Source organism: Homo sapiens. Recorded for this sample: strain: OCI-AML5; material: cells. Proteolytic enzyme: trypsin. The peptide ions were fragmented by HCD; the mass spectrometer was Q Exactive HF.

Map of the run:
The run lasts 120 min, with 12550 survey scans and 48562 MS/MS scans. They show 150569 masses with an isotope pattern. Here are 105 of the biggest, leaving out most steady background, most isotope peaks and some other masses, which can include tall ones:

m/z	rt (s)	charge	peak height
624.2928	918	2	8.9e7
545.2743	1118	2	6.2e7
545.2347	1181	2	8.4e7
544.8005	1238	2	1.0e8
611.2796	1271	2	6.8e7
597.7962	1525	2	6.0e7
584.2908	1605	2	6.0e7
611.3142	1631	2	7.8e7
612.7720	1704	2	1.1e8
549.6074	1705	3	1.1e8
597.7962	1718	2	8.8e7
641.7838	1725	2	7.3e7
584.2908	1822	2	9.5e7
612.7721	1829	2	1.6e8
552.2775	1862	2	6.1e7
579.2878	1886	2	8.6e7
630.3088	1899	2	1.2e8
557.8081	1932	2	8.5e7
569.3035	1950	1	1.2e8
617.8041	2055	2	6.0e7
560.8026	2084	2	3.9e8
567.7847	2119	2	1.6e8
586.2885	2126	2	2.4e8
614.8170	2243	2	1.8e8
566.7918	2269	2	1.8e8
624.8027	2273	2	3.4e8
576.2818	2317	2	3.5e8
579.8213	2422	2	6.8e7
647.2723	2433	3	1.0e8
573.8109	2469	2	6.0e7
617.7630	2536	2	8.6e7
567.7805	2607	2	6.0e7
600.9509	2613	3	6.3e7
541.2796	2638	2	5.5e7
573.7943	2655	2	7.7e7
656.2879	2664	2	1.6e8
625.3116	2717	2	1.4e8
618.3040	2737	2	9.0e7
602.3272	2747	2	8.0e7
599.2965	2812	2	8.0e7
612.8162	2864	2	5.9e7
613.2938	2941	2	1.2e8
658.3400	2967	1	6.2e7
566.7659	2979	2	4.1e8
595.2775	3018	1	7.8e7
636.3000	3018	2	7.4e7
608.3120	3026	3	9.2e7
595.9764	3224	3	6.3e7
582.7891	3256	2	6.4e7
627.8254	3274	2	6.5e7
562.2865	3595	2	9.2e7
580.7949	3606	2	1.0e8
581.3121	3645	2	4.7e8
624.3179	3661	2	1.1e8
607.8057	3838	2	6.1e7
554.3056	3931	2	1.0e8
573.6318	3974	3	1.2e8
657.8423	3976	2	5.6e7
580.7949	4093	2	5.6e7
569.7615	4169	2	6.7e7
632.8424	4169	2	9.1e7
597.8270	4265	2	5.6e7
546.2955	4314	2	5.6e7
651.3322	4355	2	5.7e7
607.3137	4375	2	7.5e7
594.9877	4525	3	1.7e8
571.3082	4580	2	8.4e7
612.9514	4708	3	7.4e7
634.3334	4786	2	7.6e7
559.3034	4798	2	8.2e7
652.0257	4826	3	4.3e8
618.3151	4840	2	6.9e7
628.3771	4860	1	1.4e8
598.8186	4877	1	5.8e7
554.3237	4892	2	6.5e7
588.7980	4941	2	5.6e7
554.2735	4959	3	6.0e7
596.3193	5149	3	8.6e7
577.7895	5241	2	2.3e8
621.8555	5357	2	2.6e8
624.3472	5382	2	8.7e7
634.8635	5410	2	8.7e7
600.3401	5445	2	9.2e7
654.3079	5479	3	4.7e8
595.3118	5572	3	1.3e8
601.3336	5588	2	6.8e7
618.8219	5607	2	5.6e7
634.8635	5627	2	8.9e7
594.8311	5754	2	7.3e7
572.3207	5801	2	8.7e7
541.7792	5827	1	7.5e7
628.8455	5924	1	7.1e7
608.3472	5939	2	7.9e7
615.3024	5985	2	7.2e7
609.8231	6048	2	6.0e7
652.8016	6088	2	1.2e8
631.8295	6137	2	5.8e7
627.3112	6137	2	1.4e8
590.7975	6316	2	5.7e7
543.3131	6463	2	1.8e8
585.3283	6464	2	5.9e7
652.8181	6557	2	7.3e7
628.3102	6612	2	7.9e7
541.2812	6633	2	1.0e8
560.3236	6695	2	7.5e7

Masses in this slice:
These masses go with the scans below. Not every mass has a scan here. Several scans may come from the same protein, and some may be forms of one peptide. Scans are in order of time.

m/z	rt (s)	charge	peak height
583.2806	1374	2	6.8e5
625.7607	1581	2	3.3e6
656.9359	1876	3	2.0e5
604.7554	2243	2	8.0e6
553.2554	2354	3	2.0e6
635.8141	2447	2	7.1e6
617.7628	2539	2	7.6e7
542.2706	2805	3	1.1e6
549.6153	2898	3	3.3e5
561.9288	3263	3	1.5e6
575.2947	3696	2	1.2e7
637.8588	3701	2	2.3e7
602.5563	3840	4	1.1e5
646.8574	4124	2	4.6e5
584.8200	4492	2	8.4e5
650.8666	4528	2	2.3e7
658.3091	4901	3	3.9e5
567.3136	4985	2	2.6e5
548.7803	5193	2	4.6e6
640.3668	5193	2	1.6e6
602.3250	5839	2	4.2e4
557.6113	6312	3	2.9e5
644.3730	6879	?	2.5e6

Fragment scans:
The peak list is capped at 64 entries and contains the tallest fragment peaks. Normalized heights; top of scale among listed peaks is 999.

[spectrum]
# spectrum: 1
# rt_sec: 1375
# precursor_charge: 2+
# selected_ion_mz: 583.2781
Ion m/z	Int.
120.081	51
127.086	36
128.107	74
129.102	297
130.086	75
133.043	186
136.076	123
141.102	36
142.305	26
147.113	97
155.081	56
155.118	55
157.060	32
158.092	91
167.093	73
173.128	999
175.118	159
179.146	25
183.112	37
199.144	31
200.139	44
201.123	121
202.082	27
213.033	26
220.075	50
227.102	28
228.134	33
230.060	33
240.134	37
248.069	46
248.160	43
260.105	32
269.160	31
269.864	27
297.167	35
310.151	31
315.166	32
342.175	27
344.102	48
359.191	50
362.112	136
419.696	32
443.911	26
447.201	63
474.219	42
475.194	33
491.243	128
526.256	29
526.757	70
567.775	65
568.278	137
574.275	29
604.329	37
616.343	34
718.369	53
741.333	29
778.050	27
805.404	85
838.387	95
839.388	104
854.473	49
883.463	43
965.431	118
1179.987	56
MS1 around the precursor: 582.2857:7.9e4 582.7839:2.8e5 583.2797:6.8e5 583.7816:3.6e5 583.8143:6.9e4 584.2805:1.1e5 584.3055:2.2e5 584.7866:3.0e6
Likeliest peptide: TVC(+57.02)SNINETK (99%)
Matched peaks: y1-H2O 129.102 | y1-NH3 130.086 | imm. C(cam) 133.043 | y1 147.113 | a2 173.128 | b2-H2O 183.112 | b2 201.123 | y2 248.160 | int SNI 315.166 | int NIN 342.175 | int C(+57.02)SN-H2O 344.102 | y3-H2O 359.191 | int C(+57.02)SN 362.112 | y4-NH3 474.219 | int C(+57.02)SNI 475.194 | y4 491.243 | parent-H2O^2 574.275 | y5 604.329 | y6 718.369 | y7 805.404 | y8 965.431

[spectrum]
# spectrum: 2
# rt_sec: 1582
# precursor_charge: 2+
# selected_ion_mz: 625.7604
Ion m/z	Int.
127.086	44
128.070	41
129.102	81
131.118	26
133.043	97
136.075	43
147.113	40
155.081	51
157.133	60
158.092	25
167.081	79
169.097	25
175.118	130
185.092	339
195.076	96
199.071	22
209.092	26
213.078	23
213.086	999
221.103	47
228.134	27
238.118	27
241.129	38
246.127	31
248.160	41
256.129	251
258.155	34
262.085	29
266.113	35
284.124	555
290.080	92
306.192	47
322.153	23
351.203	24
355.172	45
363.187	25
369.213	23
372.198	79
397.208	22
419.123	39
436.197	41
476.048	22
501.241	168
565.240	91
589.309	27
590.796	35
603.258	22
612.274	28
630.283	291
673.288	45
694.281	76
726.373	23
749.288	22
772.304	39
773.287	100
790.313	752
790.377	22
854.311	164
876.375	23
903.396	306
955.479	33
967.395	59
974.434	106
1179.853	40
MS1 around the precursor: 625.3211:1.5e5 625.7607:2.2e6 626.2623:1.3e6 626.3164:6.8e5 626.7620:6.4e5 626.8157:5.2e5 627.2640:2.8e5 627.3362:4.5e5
Likeliest peptide: (+26.02)-EGALC(+57.02)EENM(+15.99)R (90%)
Matched peaks: a1 128.070 | imm. C(cam) 133.043 | y1-NH3 158.092 | y1 175.118 | a2 185.092 | b2-H2O 195.076 | b2 213.086 | a3 256.129 | y2-CH4SO 258.155 | int NM(+15.99) 262.085 | b3-H2O 266.113 | b3 284.124 | int C(+57.02)E 290.080 | y2 322.153 | a4 369.213 | y3-CH4SO 372.198 | b4 397.208 | int C(+57.02)EE 419.123 | y3 436.197 | y4-CH4SO 501.241 | y4 565.240 | y5-CH4SO 630.283 | y5 694.281 | y6-CH4SO 790.313 | y6 854.311 | y7-CH4SO 903.396 | y7 967.395 | y8-CH4SO 974.434

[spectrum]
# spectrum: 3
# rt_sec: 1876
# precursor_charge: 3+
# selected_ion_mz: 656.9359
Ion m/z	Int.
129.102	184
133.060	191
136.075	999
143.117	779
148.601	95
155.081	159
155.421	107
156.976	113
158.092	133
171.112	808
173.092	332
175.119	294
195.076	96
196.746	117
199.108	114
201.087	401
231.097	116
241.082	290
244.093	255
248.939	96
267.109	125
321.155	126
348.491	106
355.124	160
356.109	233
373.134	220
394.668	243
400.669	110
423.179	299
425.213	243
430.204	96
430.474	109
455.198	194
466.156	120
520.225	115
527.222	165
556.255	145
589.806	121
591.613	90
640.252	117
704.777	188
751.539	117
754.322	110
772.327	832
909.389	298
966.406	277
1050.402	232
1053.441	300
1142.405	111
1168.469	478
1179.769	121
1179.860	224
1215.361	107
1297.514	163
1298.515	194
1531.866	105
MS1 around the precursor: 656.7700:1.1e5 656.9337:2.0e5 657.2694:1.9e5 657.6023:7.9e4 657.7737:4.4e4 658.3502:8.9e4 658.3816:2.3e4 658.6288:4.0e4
Likeliest peptide: VAEEDQEDSGHDTMSYR (99%)
Matched peaks: imm. Y 136.075 | a2 143.117 | y1-NH3 158.092 | b2 171.112 | int AE-CO 173.092 | y1 175.119 | int AE 201.087 | int DQ 244.093 | y2-NH3 321.155 | int EDQ-H2O 355.124 | int EDQ 373.134 | y3 425.213 | y7^2 455.198 | y9^2 527.222 | y4 556.255 | y11-H2O^2 640.252 | y12-NH3^2 704.777 | y6-H2O 754.322 | y6 772.327 | y7 909.389 | y8 966.406 | y9 1053.441 | y10 1168.469 | y11 1297.514 | y11 isotope 1298.515

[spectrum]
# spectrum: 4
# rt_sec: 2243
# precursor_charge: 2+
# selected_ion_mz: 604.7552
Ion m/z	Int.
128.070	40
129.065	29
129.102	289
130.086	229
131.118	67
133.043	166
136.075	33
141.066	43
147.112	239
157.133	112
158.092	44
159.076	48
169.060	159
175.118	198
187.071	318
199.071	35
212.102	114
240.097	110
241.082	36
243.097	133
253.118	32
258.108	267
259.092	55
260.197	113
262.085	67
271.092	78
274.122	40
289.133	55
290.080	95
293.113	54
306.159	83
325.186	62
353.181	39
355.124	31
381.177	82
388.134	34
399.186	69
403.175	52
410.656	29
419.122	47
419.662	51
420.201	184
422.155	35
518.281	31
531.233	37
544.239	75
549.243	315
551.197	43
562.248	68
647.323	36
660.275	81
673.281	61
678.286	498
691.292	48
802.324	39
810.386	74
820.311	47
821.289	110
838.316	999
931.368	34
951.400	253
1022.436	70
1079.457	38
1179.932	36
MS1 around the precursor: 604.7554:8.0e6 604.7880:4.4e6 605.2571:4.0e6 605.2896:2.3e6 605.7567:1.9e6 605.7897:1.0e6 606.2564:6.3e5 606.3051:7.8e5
Likeliest peptide: EGALC(+57.02)EENMR (99%)
Matched peaks: int GA 129.065 | imm. C(cam) 133.043 | y1-NH3 158.092 | a2 159.076 | b2-H2O 169.060 | y1 175.118 | b2 187.071 | b3-H2O 240.097 | int EE-H2O 241.082 | b3 258.108 | int EE 259.092 | int C(+57.02)E-CO 262.085 | int LC(+57.02) 274.122 | y2-NH3 289.133 | int C(+57.02)E 290.080 | y2 306.159 | b4-H2O 353.181 | y3-NH3 403.175 | y6-H2O^2 410.656 | int C(+57.02)EE 419.122 | y6^2 419.662 | y3 420.201 | y4-H2O 531.233 | y4 549.243 | y5 678.286 | y6-H2O 820.311 | y6-NH3 821.289 | y6 838.316 | y7 951.400 | y8 1022.436 | y9 1079.457

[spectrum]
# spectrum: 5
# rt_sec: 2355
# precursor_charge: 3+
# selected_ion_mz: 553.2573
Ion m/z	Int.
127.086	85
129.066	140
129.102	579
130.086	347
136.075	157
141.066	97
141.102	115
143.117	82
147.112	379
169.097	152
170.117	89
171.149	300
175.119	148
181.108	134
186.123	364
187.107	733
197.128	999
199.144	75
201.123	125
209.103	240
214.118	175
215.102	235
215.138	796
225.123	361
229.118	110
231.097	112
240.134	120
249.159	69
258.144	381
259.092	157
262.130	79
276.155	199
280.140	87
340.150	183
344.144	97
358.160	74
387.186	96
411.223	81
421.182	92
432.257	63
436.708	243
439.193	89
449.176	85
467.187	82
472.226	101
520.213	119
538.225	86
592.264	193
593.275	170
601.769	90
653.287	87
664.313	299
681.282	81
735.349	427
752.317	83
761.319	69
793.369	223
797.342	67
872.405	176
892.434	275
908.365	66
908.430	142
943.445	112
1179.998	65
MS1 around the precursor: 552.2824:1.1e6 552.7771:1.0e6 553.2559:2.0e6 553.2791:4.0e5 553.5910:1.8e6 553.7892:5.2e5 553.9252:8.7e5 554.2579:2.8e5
Likeliest peptide: ELDVEEAHAASTEEK (99%)
Matched peaks: y1-H2O 129.102 | y1-NH3 130.086 | y1 147.112 | a2 215.138 | b2-H2O 225.123 | y2-H2O 258.144 | y2 276.155 | int AHA 280.140 | b3-H2O 340.150 | int DVE 344.144 | b3 358.160 | y3-H2O 387.186 | y8^2 436.708 | int EEAH 467.187 | y9^2 472.226 | y11-H2O^2 592.264 | y5 593.275 | y6 664.313 | y7 735.349 | y8 872.405 | y9 943.445

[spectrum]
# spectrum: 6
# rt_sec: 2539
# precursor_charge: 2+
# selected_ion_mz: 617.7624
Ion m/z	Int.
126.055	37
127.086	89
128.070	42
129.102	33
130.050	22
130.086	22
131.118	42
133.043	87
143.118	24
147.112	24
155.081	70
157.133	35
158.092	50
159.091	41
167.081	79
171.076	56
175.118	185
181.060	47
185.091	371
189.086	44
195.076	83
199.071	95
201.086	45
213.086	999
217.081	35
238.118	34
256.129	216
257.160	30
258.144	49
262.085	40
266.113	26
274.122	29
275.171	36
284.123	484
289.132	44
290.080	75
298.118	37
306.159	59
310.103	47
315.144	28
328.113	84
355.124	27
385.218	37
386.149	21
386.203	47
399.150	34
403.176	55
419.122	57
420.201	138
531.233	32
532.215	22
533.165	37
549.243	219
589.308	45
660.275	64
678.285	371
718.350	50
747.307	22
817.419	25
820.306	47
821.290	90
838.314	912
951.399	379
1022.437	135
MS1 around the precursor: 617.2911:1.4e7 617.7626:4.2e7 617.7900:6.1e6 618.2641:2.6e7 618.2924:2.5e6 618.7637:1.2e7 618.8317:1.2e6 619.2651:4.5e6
Compared with scan 2, this peptide measures about 16.00 Da lighter. Shared peaks include scan 2's b2, b3 and y1. Shifted by that mass: scan 2's y2 to 306.159, y3 to 420.201, y4 to 549.243, y5 to 678.285, y6 to 838.314.
Likeliest peptide: (+26.02)-EGALC(+57.02)EENMR (90%)
Matched peaks: a1 128.070 | imm. C(cam) 133.043 | y1-NH3 158.092 | y1 175.118 | a2 185.091 | b2-H2O 195.076 | b2 213.086 | a3 256.129 | int C(+57.02)E-CO 262.085 | b3-H2O 266.113 | int LC(+57.02) 274.122 | b3 284.123 | y2-NH3 289.132 | int C(+57.02)E 290.080 | y2 306.159 | y3-NH3 403.176 | int C(+57.02)EE 419.122 | y3 420.201 | y4-H2O 531.233 | y4-NH3 532.215 | int C(+57.02)EEN 533.165 | y4 549.243 | y5-H2O 660.275 | y5 678.285 | y6-H2O 820.306 | y6-NH3 821.290 | y6 838.314 | y7 951.399 | y8 1022.437

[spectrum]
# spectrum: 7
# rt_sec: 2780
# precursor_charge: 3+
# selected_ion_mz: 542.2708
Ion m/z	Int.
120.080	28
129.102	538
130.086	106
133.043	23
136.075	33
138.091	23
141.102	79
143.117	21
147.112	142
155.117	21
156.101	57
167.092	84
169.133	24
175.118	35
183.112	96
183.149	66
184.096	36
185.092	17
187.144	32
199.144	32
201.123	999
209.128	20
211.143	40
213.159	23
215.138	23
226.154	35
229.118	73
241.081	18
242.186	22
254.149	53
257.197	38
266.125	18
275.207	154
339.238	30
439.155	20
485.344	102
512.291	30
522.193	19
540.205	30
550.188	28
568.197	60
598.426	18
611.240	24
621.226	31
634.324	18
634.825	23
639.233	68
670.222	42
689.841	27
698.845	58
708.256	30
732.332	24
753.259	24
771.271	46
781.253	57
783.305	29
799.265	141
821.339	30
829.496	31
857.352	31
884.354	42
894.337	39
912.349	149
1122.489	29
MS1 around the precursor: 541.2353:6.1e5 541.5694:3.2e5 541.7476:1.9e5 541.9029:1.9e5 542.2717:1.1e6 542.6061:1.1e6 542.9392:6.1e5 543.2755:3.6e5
Likeliest peptide: DLEEDH(+57.02)AC(+57.02)IPIKK (75%)
Matched peaks: y1-H2O 129.102 | y1-NH3 130.086 | imm. C(cam) 133.043 | y1 147.112 | int IP-CO 183.149 | a2 201.123 | int IP 211.143 | b2 229.118 | int IK 242.186 | y2-H2O 257.197 | int H(+57.02)A 266.125 | y2 275.207 | int PIK 339.238 | int EDH(+57.02) 439.155 | y4 485.344 | y8^2 512.291 | int EEDH(+57.02) 568.197 | y5 598.426 | y10^2 634.324 | y10^2 isotope 634.825 | y11-H2O^2 689.841 | y11^2 698.845 | y7 829.496

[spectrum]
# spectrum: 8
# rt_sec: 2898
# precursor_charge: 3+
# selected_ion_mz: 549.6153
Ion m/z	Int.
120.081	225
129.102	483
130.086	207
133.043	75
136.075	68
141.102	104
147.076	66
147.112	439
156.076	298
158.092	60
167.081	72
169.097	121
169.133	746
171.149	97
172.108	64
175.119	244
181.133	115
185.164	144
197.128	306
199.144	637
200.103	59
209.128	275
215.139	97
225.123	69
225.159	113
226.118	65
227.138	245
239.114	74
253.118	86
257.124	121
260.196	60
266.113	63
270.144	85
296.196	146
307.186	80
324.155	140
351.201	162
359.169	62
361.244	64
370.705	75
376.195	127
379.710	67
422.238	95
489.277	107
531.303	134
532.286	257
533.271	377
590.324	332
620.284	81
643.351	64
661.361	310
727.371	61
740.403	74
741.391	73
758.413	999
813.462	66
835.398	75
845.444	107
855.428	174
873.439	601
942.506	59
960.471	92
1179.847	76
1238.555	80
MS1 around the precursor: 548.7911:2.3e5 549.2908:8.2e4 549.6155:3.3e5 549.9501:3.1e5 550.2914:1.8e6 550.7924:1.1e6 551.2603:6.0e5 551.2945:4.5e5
Likeliest peptide: PVVIC(+57.02)DKEDTETIK (99%)
Matched peaks: y1-H2O 129.102 | y1-NH3 130.086 | imm. C(cam) 133.043 | y1 147.112 | a2 169.133 | b2 197.128 | y2 260.196 | b3 296.196 | y3 361.244 | y7 835.398 | y10 1238.555

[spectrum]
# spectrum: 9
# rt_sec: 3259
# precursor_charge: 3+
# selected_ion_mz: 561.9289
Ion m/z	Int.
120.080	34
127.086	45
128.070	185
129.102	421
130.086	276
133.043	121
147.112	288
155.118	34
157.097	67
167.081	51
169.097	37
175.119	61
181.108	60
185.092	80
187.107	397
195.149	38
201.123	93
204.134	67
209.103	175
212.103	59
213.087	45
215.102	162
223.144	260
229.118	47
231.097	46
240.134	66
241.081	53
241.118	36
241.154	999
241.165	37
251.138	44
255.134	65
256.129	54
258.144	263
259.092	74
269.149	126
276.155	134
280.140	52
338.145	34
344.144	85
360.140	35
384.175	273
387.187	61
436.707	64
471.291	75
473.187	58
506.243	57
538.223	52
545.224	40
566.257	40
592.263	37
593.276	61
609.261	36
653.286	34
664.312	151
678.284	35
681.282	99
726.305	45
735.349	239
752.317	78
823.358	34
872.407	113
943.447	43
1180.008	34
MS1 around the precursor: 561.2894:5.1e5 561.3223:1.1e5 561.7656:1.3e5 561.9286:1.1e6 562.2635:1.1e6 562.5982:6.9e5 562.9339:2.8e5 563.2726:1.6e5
Relative to scan 5, this peptide measures about 26.01 Da heavier. Recurring here: that scan's y1, y2, y5, y6, y7, y8, y8^2 and y9. Shifted by that mass: that scan's b3 to 384.175.
Likeliest peptide: (+26.02)-ELDVEEAHAASTEEK (90%)
Matched peaks: a1 128.070 | y1-H2O 129.102 | y1-NH3 130.086 | y1 147.112 | int AH-CO 181.108 | int DV-CO 187.107 | int LD-CO 201.123 | int AH 209.103 | int TE-H2O 213.087 | int DV 215.102 | int LD 229.118 | int TE 231.097 | int EE-H2O 241.081 | a2 241.154 | b2-H2O 251.138 | y2-H2O 258.144 | int EE 259.092 | b2 269.149 | y2 276.155 | int AHA 280.140 | int EAH 338.145 | int DVE 344.144 | int TEE 360.140 | b3 384.175 | y3-H2O 387.187 | y8^2 436.707 | int DVEE 473.187 | y4 506.243 | y11-H2O^2 592.263 | y5 593.276 | y6 664.312 | y7 735.349 | y8 872.407 | y9 943.447

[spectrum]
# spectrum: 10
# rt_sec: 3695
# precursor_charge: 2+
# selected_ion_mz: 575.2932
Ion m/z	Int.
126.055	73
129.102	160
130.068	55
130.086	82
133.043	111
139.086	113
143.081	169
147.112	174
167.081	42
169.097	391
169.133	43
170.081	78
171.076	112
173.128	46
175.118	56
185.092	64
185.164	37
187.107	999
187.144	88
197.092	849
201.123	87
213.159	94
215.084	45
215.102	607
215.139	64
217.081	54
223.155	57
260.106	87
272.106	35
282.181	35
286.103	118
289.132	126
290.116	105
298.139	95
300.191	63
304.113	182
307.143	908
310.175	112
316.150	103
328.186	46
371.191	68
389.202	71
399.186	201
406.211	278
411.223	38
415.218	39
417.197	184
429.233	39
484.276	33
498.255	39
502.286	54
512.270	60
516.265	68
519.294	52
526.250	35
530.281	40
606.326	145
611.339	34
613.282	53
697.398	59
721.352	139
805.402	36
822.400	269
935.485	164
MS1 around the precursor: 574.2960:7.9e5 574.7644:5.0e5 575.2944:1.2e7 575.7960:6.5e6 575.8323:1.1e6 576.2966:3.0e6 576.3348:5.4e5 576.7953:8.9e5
Likeliest peptide: (+26.02)-STLTDSLVC(+57.02)K (90%)
Matched peaks: y1-H2O 129.102 | y1-NH3 130.086 | imm. C(cam) 133.043 | y1 147.112 | int SL-CO 173.128 | int LV-CO 185.164 | a2 187.107 | int TL-CO 187.144 | b2-H2O 197.092 | int SL 201.123 | int LV 213.159 | b2 215.102 | int TL 215.139 | int TD 217.081 | int VC(+57.02) 260.106 | int TDS-H2O 286.103 | y2-H2O 289.132 | y2-NH3 290.116 | int DSL-H2O 298.139 | a3 300.191 | int TDS 304.113 | y2 307.143 | b3-H2O 310.175 | int DSL 316.150 | b3 328.186 | y3 406.211 | b4-H2O 411.223 | int DSLV 415.218 | int LTDS 417.197 | b4 429.233 | y4 519.294 | b5-H2O 526.250 | y5 606.326 | b6-H2O 613.282 | y6 721.352 | y7 822.400 | y8 935.485

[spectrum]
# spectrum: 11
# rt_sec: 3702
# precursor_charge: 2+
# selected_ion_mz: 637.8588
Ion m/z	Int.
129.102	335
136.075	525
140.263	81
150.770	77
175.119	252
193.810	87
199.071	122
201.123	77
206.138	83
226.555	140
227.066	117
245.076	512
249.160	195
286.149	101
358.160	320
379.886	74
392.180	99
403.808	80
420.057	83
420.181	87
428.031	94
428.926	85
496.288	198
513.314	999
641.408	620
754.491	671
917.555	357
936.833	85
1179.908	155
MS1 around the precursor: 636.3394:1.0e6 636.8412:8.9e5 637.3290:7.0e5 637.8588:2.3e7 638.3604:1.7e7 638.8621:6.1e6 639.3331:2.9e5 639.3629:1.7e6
Likeliest peptide: EDLYLKPIQR (99%)
Matched peaks: imm. Y 136.075 | y1 175.119 | b2-H2O 227.066 | b2 245.076 | y2-NH3 286.149 | b3 358.160 | int DLY 392.180 | y4-NH3 496.288 | y4 513.314 | y5 641.408 | y6 754.491 | y7 917.555

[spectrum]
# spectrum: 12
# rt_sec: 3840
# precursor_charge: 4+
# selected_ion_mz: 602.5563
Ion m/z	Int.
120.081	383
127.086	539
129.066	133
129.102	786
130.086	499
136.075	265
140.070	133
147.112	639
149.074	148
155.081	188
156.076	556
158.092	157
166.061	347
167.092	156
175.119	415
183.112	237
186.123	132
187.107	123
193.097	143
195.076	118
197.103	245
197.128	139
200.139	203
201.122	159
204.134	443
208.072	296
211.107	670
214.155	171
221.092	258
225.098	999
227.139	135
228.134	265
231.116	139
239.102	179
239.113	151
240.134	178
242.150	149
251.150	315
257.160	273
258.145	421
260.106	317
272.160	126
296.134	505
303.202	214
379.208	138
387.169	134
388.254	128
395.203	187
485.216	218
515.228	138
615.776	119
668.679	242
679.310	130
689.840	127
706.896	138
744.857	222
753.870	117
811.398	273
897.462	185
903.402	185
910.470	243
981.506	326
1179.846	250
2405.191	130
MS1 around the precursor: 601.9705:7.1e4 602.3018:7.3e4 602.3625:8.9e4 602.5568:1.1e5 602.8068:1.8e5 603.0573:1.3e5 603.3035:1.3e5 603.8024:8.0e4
Likeliest peptide: (+26.02)-QTMQVDEHARPQTTLEQLQK (40%)
Matched peaks: a1 127.086 | y1-H2O 129.102 | y1-NH3 130.086 | y1 147.112 | b1 155.081 | a2 228.134 | b2-NH3 239.102 | y2-H2O 257.160 | y2-NH3 258.145 | b3 387.169 | y3 388.254 | b4 515.228 | y12^2 706.896 | y15^2 897.462

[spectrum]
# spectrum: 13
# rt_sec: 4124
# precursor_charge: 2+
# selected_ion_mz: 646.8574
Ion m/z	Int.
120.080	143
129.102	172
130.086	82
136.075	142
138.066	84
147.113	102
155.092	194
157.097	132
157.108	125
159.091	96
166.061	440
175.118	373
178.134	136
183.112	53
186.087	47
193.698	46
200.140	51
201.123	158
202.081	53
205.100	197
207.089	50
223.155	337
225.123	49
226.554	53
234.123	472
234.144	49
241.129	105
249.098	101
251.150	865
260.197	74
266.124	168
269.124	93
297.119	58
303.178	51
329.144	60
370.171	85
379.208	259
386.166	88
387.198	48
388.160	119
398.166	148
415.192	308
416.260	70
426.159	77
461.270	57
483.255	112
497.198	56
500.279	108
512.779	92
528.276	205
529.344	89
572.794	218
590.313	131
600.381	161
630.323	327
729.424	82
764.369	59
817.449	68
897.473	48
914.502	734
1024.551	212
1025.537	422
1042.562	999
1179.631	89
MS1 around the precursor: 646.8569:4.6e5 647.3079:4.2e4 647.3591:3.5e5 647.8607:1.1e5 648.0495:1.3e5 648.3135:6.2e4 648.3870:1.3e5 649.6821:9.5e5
Likeliest peptide: LHQGQEAILQR (99%)
Matched peaks: y1-H2O 157.108 | y1 175.118 | int QG 186.087 | a2 223.155 | b2 251.150 | int HQ 266.124 | y2 303.178 | int QEA 329.144 | b3 379.208 | int GQEA 386.166 | y3 416.260 | y9-H2O^2 512.779 | y4 529.344 | y10^2 590.313 | y5 600.381 | y6 729.424 | b7 764.369 | y8-NH3 897.473 | y8 914.502 | y9-H2O 1024.551 | y9-NH3 1025.537 | y9 1042.562 | y10 1179.631

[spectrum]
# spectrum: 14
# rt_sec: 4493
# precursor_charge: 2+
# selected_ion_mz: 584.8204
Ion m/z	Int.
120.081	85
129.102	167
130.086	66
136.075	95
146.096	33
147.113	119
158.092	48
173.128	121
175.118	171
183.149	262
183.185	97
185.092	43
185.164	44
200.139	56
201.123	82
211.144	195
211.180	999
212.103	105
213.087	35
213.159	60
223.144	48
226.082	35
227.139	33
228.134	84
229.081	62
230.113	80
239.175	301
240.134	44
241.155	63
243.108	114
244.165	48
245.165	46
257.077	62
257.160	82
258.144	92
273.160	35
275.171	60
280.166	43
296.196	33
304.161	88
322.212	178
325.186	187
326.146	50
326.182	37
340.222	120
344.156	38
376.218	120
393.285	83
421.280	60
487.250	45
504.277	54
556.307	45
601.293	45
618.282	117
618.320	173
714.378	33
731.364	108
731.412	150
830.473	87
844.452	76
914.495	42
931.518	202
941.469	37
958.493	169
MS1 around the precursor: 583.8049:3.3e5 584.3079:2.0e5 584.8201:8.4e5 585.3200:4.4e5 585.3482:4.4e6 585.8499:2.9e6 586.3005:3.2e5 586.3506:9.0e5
Likeliest peptide: (+26.02)-LANLINAEER (85%)
Matched peaks: y1-NH3 158.092 | y1 175.118 | a2 183.149 | b2 211.144 | y2 304.161 | b3 325.186 | y5 618.282 | y6 731.364 | y7 844.452 | y8-NH3 941.469 | y8 958.493

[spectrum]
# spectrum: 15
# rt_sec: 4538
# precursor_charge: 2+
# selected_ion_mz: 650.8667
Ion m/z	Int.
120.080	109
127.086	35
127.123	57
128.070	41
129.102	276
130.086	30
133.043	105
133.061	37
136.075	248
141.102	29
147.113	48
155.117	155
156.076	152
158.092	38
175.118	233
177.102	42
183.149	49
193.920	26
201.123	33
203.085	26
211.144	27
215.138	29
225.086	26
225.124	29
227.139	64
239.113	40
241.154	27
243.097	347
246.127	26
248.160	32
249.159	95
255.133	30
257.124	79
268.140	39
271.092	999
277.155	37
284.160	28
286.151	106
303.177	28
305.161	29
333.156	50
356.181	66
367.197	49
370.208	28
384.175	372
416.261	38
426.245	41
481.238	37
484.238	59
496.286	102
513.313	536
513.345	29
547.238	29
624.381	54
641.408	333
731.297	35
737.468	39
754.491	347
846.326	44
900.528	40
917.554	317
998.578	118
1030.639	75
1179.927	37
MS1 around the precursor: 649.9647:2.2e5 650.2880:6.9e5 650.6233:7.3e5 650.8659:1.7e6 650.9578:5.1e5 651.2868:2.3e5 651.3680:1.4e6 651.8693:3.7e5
Compared with scan 11, this peptide measures about 26.02 Da heavier. Shared peaks include that scan's y1, y4, y5, y6 and y7. Shifted by that mass: scan 11's b2 to 271.092, b3 to 384.175.
Likeliest peptide: (+26.02)-EDLYLKPIQR (90%)
Matched peaks: a1 128.070 | imm. Y 136.075 | y1-NH3 158.092 | y1 175.118 | int PI-CO 183.149 | int PI 211.144 | a2 243.097 | int LY-CO 249.159 | b2 271.092 | int LY 277.155 | y2-NH3 286.151 | y2 303.177 | a3 356.181 | b3 384.175 | y3 416.261 | y4-NH3 496.286 | y4 513.313 | b4 547.238 | y5-NH3 624.381 | y5 641.408 | y6-NH3 737.468 | y6 754.491 | y7-NH3 900.528 | y7 917.554 | y8 1030.639

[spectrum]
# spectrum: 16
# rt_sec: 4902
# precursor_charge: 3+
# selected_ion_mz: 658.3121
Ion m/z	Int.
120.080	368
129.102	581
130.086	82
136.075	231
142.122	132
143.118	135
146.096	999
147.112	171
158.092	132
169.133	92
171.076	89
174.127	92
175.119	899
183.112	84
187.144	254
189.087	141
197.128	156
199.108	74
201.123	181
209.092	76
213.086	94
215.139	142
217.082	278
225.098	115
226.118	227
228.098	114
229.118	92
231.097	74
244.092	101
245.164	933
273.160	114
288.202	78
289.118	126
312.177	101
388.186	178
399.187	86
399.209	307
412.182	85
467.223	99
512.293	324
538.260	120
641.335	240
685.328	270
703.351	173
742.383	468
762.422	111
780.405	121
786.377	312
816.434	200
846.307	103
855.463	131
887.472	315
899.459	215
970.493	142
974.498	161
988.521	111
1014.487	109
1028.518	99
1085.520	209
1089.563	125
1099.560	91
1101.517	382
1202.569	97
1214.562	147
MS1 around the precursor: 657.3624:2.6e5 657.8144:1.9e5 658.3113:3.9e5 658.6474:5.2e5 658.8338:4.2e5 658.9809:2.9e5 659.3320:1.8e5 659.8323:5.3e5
Likeliest peptide: (+26.02)-VFDENKEDDLTELSHR (90%)
Matched peaks: imm. F 120.080 | y1-NH3 158.092 | y1 175.119 | a2 245.164 | b2 273.160 | y2 312.177 | b3 388.186 | y3 399.209 | int ELSH 467.223 | y4 512.293 | y5 641.335 | y6 742.383 | y7 855.463 | y8 970.493 | y9 1085.520 | y10 1214.562

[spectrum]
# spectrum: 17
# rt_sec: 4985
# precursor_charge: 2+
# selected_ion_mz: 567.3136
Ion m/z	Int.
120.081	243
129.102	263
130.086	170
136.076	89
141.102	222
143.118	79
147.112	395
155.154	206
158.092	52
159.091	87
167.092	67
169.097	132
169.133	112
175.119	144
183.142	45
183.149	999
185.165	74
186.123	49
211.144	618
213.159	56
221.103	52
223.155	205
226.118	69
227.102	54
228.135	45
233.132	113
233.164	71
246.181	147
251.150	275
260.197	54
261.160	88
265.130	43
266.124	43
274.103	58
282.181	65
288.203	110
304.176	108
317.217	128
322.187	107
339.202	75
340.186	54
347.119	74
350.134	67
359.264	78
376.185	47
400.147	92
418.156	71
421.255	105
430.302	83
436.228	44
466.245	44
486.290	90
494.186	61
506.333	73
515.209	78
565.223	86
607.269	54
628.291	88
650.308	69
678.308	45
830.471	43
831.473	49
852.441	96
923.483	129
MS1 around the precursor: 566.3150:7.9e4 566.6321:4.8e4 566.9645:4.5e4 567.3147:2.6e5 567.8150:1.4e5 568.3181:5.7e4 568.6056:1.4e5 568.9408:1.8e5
Likeliest peptide: (+26.02)-IAAGSSDFLVK (85%)
Matched peaks: imm. F 120.081 | y1-H2O 129.102 | y1-NH3 130.086 | y1 147.112 | a2 183.149 | int LV-CO 185.165 | b2 211.144 | int LV 213.159 | int FL-CO 233.164 | y2 246.181 | int FL 261.160 | b3 282.181 | b4 339.202 | int GSSD 347.119 | int SDF 350.134 | y3 359.264 | int DFL 376.185 | y4 506.333 | b7 628.291 | y8 852.441 | y9 923.483

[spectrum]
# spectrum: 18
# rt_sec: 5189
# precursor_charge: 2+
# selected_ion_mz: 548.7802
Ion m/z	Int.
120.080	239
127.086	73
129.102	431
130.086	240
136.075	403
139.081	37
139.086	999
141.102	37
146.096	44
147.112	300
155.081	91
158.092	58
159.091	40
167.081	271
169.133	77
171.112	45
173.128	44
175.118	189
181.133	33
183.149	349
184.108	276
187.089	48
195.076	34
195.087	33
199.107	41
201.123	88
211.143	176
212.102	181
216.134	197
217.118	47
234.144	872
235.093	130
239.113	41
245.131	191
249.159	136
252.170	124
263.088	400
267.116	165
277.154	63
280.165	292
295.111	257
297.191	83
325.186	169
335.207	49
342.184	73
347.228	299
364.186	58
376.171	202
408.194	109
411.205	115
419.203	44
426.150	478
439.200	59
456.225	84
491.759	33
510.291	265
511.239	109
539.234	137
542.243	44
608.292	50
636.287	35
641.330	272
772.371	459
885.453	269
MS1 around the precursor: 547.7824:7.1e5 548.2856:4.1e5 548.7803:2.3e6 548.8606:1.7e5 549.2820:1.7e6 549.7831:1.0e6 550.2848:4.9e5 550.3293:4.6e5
Likeliest peptide: (+57.02)-GPLMMYISK (85%)
Matched peaks: y1-H2O 129.102 | y1-NH3 130.086 | imm. Y 136.075 | y1 147.112 | a2 184.108 | b2 212.102 | y2-H2O 216.134 | y2-NH3 217.118 | y2 234.144 | a3 297.191 | b3 325.186 | int PLM 342.184 | y3 347.228 | int YIS 364.186 | int LMM 376.171 | int MYI 408.194 | int MMY 426.150 | b4 456.225 | y8^2 491.759 | y4 510.291 | int LMMY 539.234 | int PLMMY 636.287 | y5 641.330 | y6 772.371 | y7 885.453

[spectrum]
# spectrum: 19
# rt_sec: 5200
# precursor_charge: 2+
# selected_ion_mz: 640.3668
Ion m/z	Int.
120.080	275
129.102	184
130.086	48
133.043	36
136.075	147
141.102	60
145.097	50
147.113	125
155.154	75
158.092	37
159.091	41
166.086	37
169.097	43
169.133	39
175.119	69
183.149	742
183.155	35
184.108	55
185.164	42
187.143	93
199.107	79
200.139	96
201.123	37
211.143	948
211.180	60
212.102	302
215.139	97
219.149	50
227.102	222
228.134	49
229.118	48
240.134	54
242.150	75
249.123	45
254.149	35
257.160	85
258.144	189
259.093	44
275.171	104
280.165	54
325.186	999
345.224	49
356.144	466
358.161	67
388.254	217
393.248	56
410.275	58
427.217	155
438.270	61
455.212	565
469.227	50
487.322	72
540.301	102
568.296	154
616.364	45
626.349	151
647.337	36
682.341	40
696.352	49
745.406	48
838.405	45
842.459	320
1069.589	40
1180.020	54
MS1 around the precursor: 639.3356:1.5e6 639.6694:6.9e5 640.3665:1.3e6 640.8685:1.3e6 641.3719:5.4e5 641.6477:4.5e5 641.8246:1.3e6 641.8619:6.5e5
Likeliest peptide: (+26.02)-LANLPEEVIQK (85%)
Matched peaks: y1-H2O 129.102 | y1-NH3 130.086 | y1 147.113 | a2 183.149 | int PE-CO 199.107 | int NL-CO 200.139 | int EV-CO 201.123 | b2 211.143 | int PE 227.102 | int NL 228.134 | int EV 229.118 | int IQ 242.150 | y2-H2O 257.160 | y2-NH3 258.144 | int EE 259.093 | y2 275.171 | b3 325.186 | int PEE 356.144 | int EEV 358.161 | y3 388.254 | a4 410.275 | b4 438.270 | int PEEV 455.212 | int LPEE 469.227 | y4 487.322 | int PEEVI 568.296 | y5 616.364 | b6-NH3 647.337 | int PEEVIQ 696.352 | y6 745.406 | y7 842.459 | y9 1069.589

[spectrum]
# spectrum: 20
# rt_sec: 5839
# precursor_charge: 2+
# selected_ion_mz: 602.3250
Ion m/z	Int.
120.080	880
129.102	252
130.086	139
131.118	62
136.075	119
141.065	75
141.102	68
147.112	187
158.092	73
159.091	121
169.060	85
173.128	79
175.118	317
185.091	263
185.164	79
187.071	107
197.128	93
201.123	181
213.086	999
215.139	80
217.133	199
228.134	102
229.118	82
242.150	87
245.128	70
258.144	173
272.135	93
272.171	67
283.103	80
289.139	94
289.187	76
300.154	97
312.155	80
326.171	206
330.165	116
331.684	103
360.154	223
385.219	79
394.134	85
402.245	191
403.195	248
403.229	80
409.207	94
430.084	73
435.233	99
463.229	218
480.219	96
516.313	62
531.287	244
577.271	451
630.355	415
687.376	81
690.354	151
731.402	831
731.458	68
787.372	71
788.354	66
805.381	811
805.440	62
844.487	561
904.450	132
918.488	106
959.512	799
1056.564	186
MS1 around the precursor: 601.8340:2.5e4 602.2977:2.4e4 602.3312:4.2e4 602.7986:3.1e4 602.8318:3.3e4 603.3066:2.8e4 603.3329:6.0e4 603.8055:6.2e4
Likeliest peptide: FPDLTVELNR (99%)
Matched peaks: imm. F 120.080 | y1-NH3 158.092 | int TV-CO 173.128 | y1 175.118 | int PD-CO 185.091 | int LT-H2O 197.128 | int TV 201.123 | int PD 213.086 | int LT 215.139 | a2 217.133 | int LN 228.134 | int DL 229.118 | b2 245.128 | y2-NH3 272.135 | int DLT-H2O 312.155 | int PDL 326.171 | int DLT 330.165 | b3 360.154 | y3-NH3 385.219 | y3 402.245 | y4 531.287 | y5 630.355 | y6 731.402 | y7 844.487 | y8 959.512 | y9 1056.564

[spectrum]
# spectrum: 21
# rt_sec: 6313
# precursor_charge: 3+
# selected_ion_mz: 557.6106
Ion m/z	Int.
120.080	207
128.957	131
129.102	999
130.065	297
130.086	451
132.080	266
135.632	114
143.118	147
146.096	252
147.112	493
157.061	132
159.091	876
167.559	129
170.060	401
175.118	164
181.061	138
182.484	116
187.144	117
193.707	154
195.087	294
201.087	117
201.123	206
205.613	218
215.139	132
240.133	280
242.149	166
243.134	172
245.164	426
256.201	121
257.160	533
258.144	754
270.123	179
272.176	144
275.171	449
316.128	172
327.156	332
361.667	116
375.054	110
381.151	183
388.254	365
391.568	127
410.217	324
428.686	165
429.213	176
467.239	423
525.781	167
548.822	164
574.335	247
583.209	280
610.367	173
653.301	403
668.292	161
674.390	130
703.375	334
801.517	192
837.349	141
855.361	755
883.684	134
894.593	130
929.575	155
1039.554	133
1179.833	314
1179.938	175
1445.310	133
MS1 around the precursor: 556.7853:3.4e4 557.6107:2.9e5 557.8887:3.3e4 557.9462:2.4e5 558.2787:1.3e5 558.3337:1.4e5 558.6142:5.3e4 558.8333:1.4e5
Likeliest peptide: (+26.02)-VFHGADSDIEWLQK (85%)
Matched peaks: imm. F 120.080 | y1-H2O 129.102 | y1-NH3 130.086 | y1 147.112 | imm. W 159.091 | int HG 195.087 | b3^2 205.613 | int IE-CO 215.139 | int LQ 242.149 | int IE 243.134 | a2 245.164 | y2-H2O 257.160 | y2-NH3 258.144 | y2 275.171 | int EW 316.128 | b6^2 327.156 | b7-H2O^2 361.667 | int HGAD 381.151 | y3 388.254 | b3 410.217 | int IEW 429.213 | b4 467.239 | y4 574.335 | b6 653.301 | y5 703.375 | b8-H2O 837.349 | b8 855.361

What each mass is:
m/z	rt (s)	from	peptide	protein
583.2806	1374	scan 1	TVC(+57.02)SNINETK	PREX1
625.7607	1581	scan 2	(+26.02)-EGALC(+57.02)EENM(+15.99)R	EEF2
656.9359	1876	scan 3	VAEEDQEDSGHDTMSYR	PREX1
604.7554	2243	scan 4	EGALC(+57.02)EENMR	EEF2
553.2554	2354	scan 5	ELDVEEAHAASTEEK	DCPS
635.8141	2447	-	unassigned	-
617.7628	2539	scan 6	(+26.02)-EGALC(+57.02)EENMR	EEF2
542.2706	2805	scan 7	DLEEDH(+57.02)AC(+57.02)IPIKK (uncertain)	EEF2, if the peptide is right
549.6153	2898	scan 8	PVVIC(+57.02)DKEDTETIK	GFPT1
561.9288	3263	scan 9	(+26.02)-ELDVEEAHAASTEEK	DCPS
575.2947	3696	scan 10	(+26.02)-STLTDSLVC(+57.02)K	EEF2
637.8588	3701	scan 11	EDLYLKPIQR	EEF2
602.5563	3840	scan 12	(+26.02)-QTMQVDEHARPQTTLEQLQK (only a guess)	ACAA2, if the peptide is right
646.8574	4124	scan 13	LHQGQEAILQR	DCPS
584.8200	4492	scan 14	(+26.02)-LANLINAEER	MSH6
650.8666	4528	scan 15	(+26.02)-EDLYLKPIQR	EEF2
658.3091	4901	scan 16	(+26.02)-VFDENKEDDLTELSHR	DIAPH2
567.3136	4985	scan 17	(+26.02)-IAAGSSDFLVK	WDHD1
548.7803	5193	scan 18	(+57.02)-GPLMMYISK	EEF2
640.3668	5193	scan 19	(+26.02)-LANLPEEVIQK	MSH6
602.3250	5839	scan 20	FPDLTVELNR	MSH6
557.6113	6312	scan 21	(+26.02)-VFHGADSDIEWLQK	EXOSC10
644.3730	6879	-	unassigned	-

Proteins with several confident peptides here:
- Scans 1 and 3: 2 peptides of Phosphatidylinositol 3,4,5-trisphosphate-dependent Rac exchanger 1 protein (PREX1, Q8TCU6). These scans cover residues 232-241 and 1151-1167 of its 1659 residues.
- Scans 2, 4, 6, 10, 11, 15 and 18: 4 peptides of Elongation factor 2 (EEF2, P13639). These scans cover residues 33-42, 392-400, 440-449 and 689-698 of its 858 residues. Scan 7 may belong here too.
- Scans 5, 9 and 13: 2 peptides of m7GpppX diphosphatase (DCPS, Q96C86). These scans cover residues 14-28 and 245-255 of its 337 residues.
- Scans 14, 19 and 20: 3 peptides of DNA mismatch repair protein Msh6 (MSH6, P52701). These scans cover residues 902-911, 1015-1024 and 1305-1315 of its 1360 residues.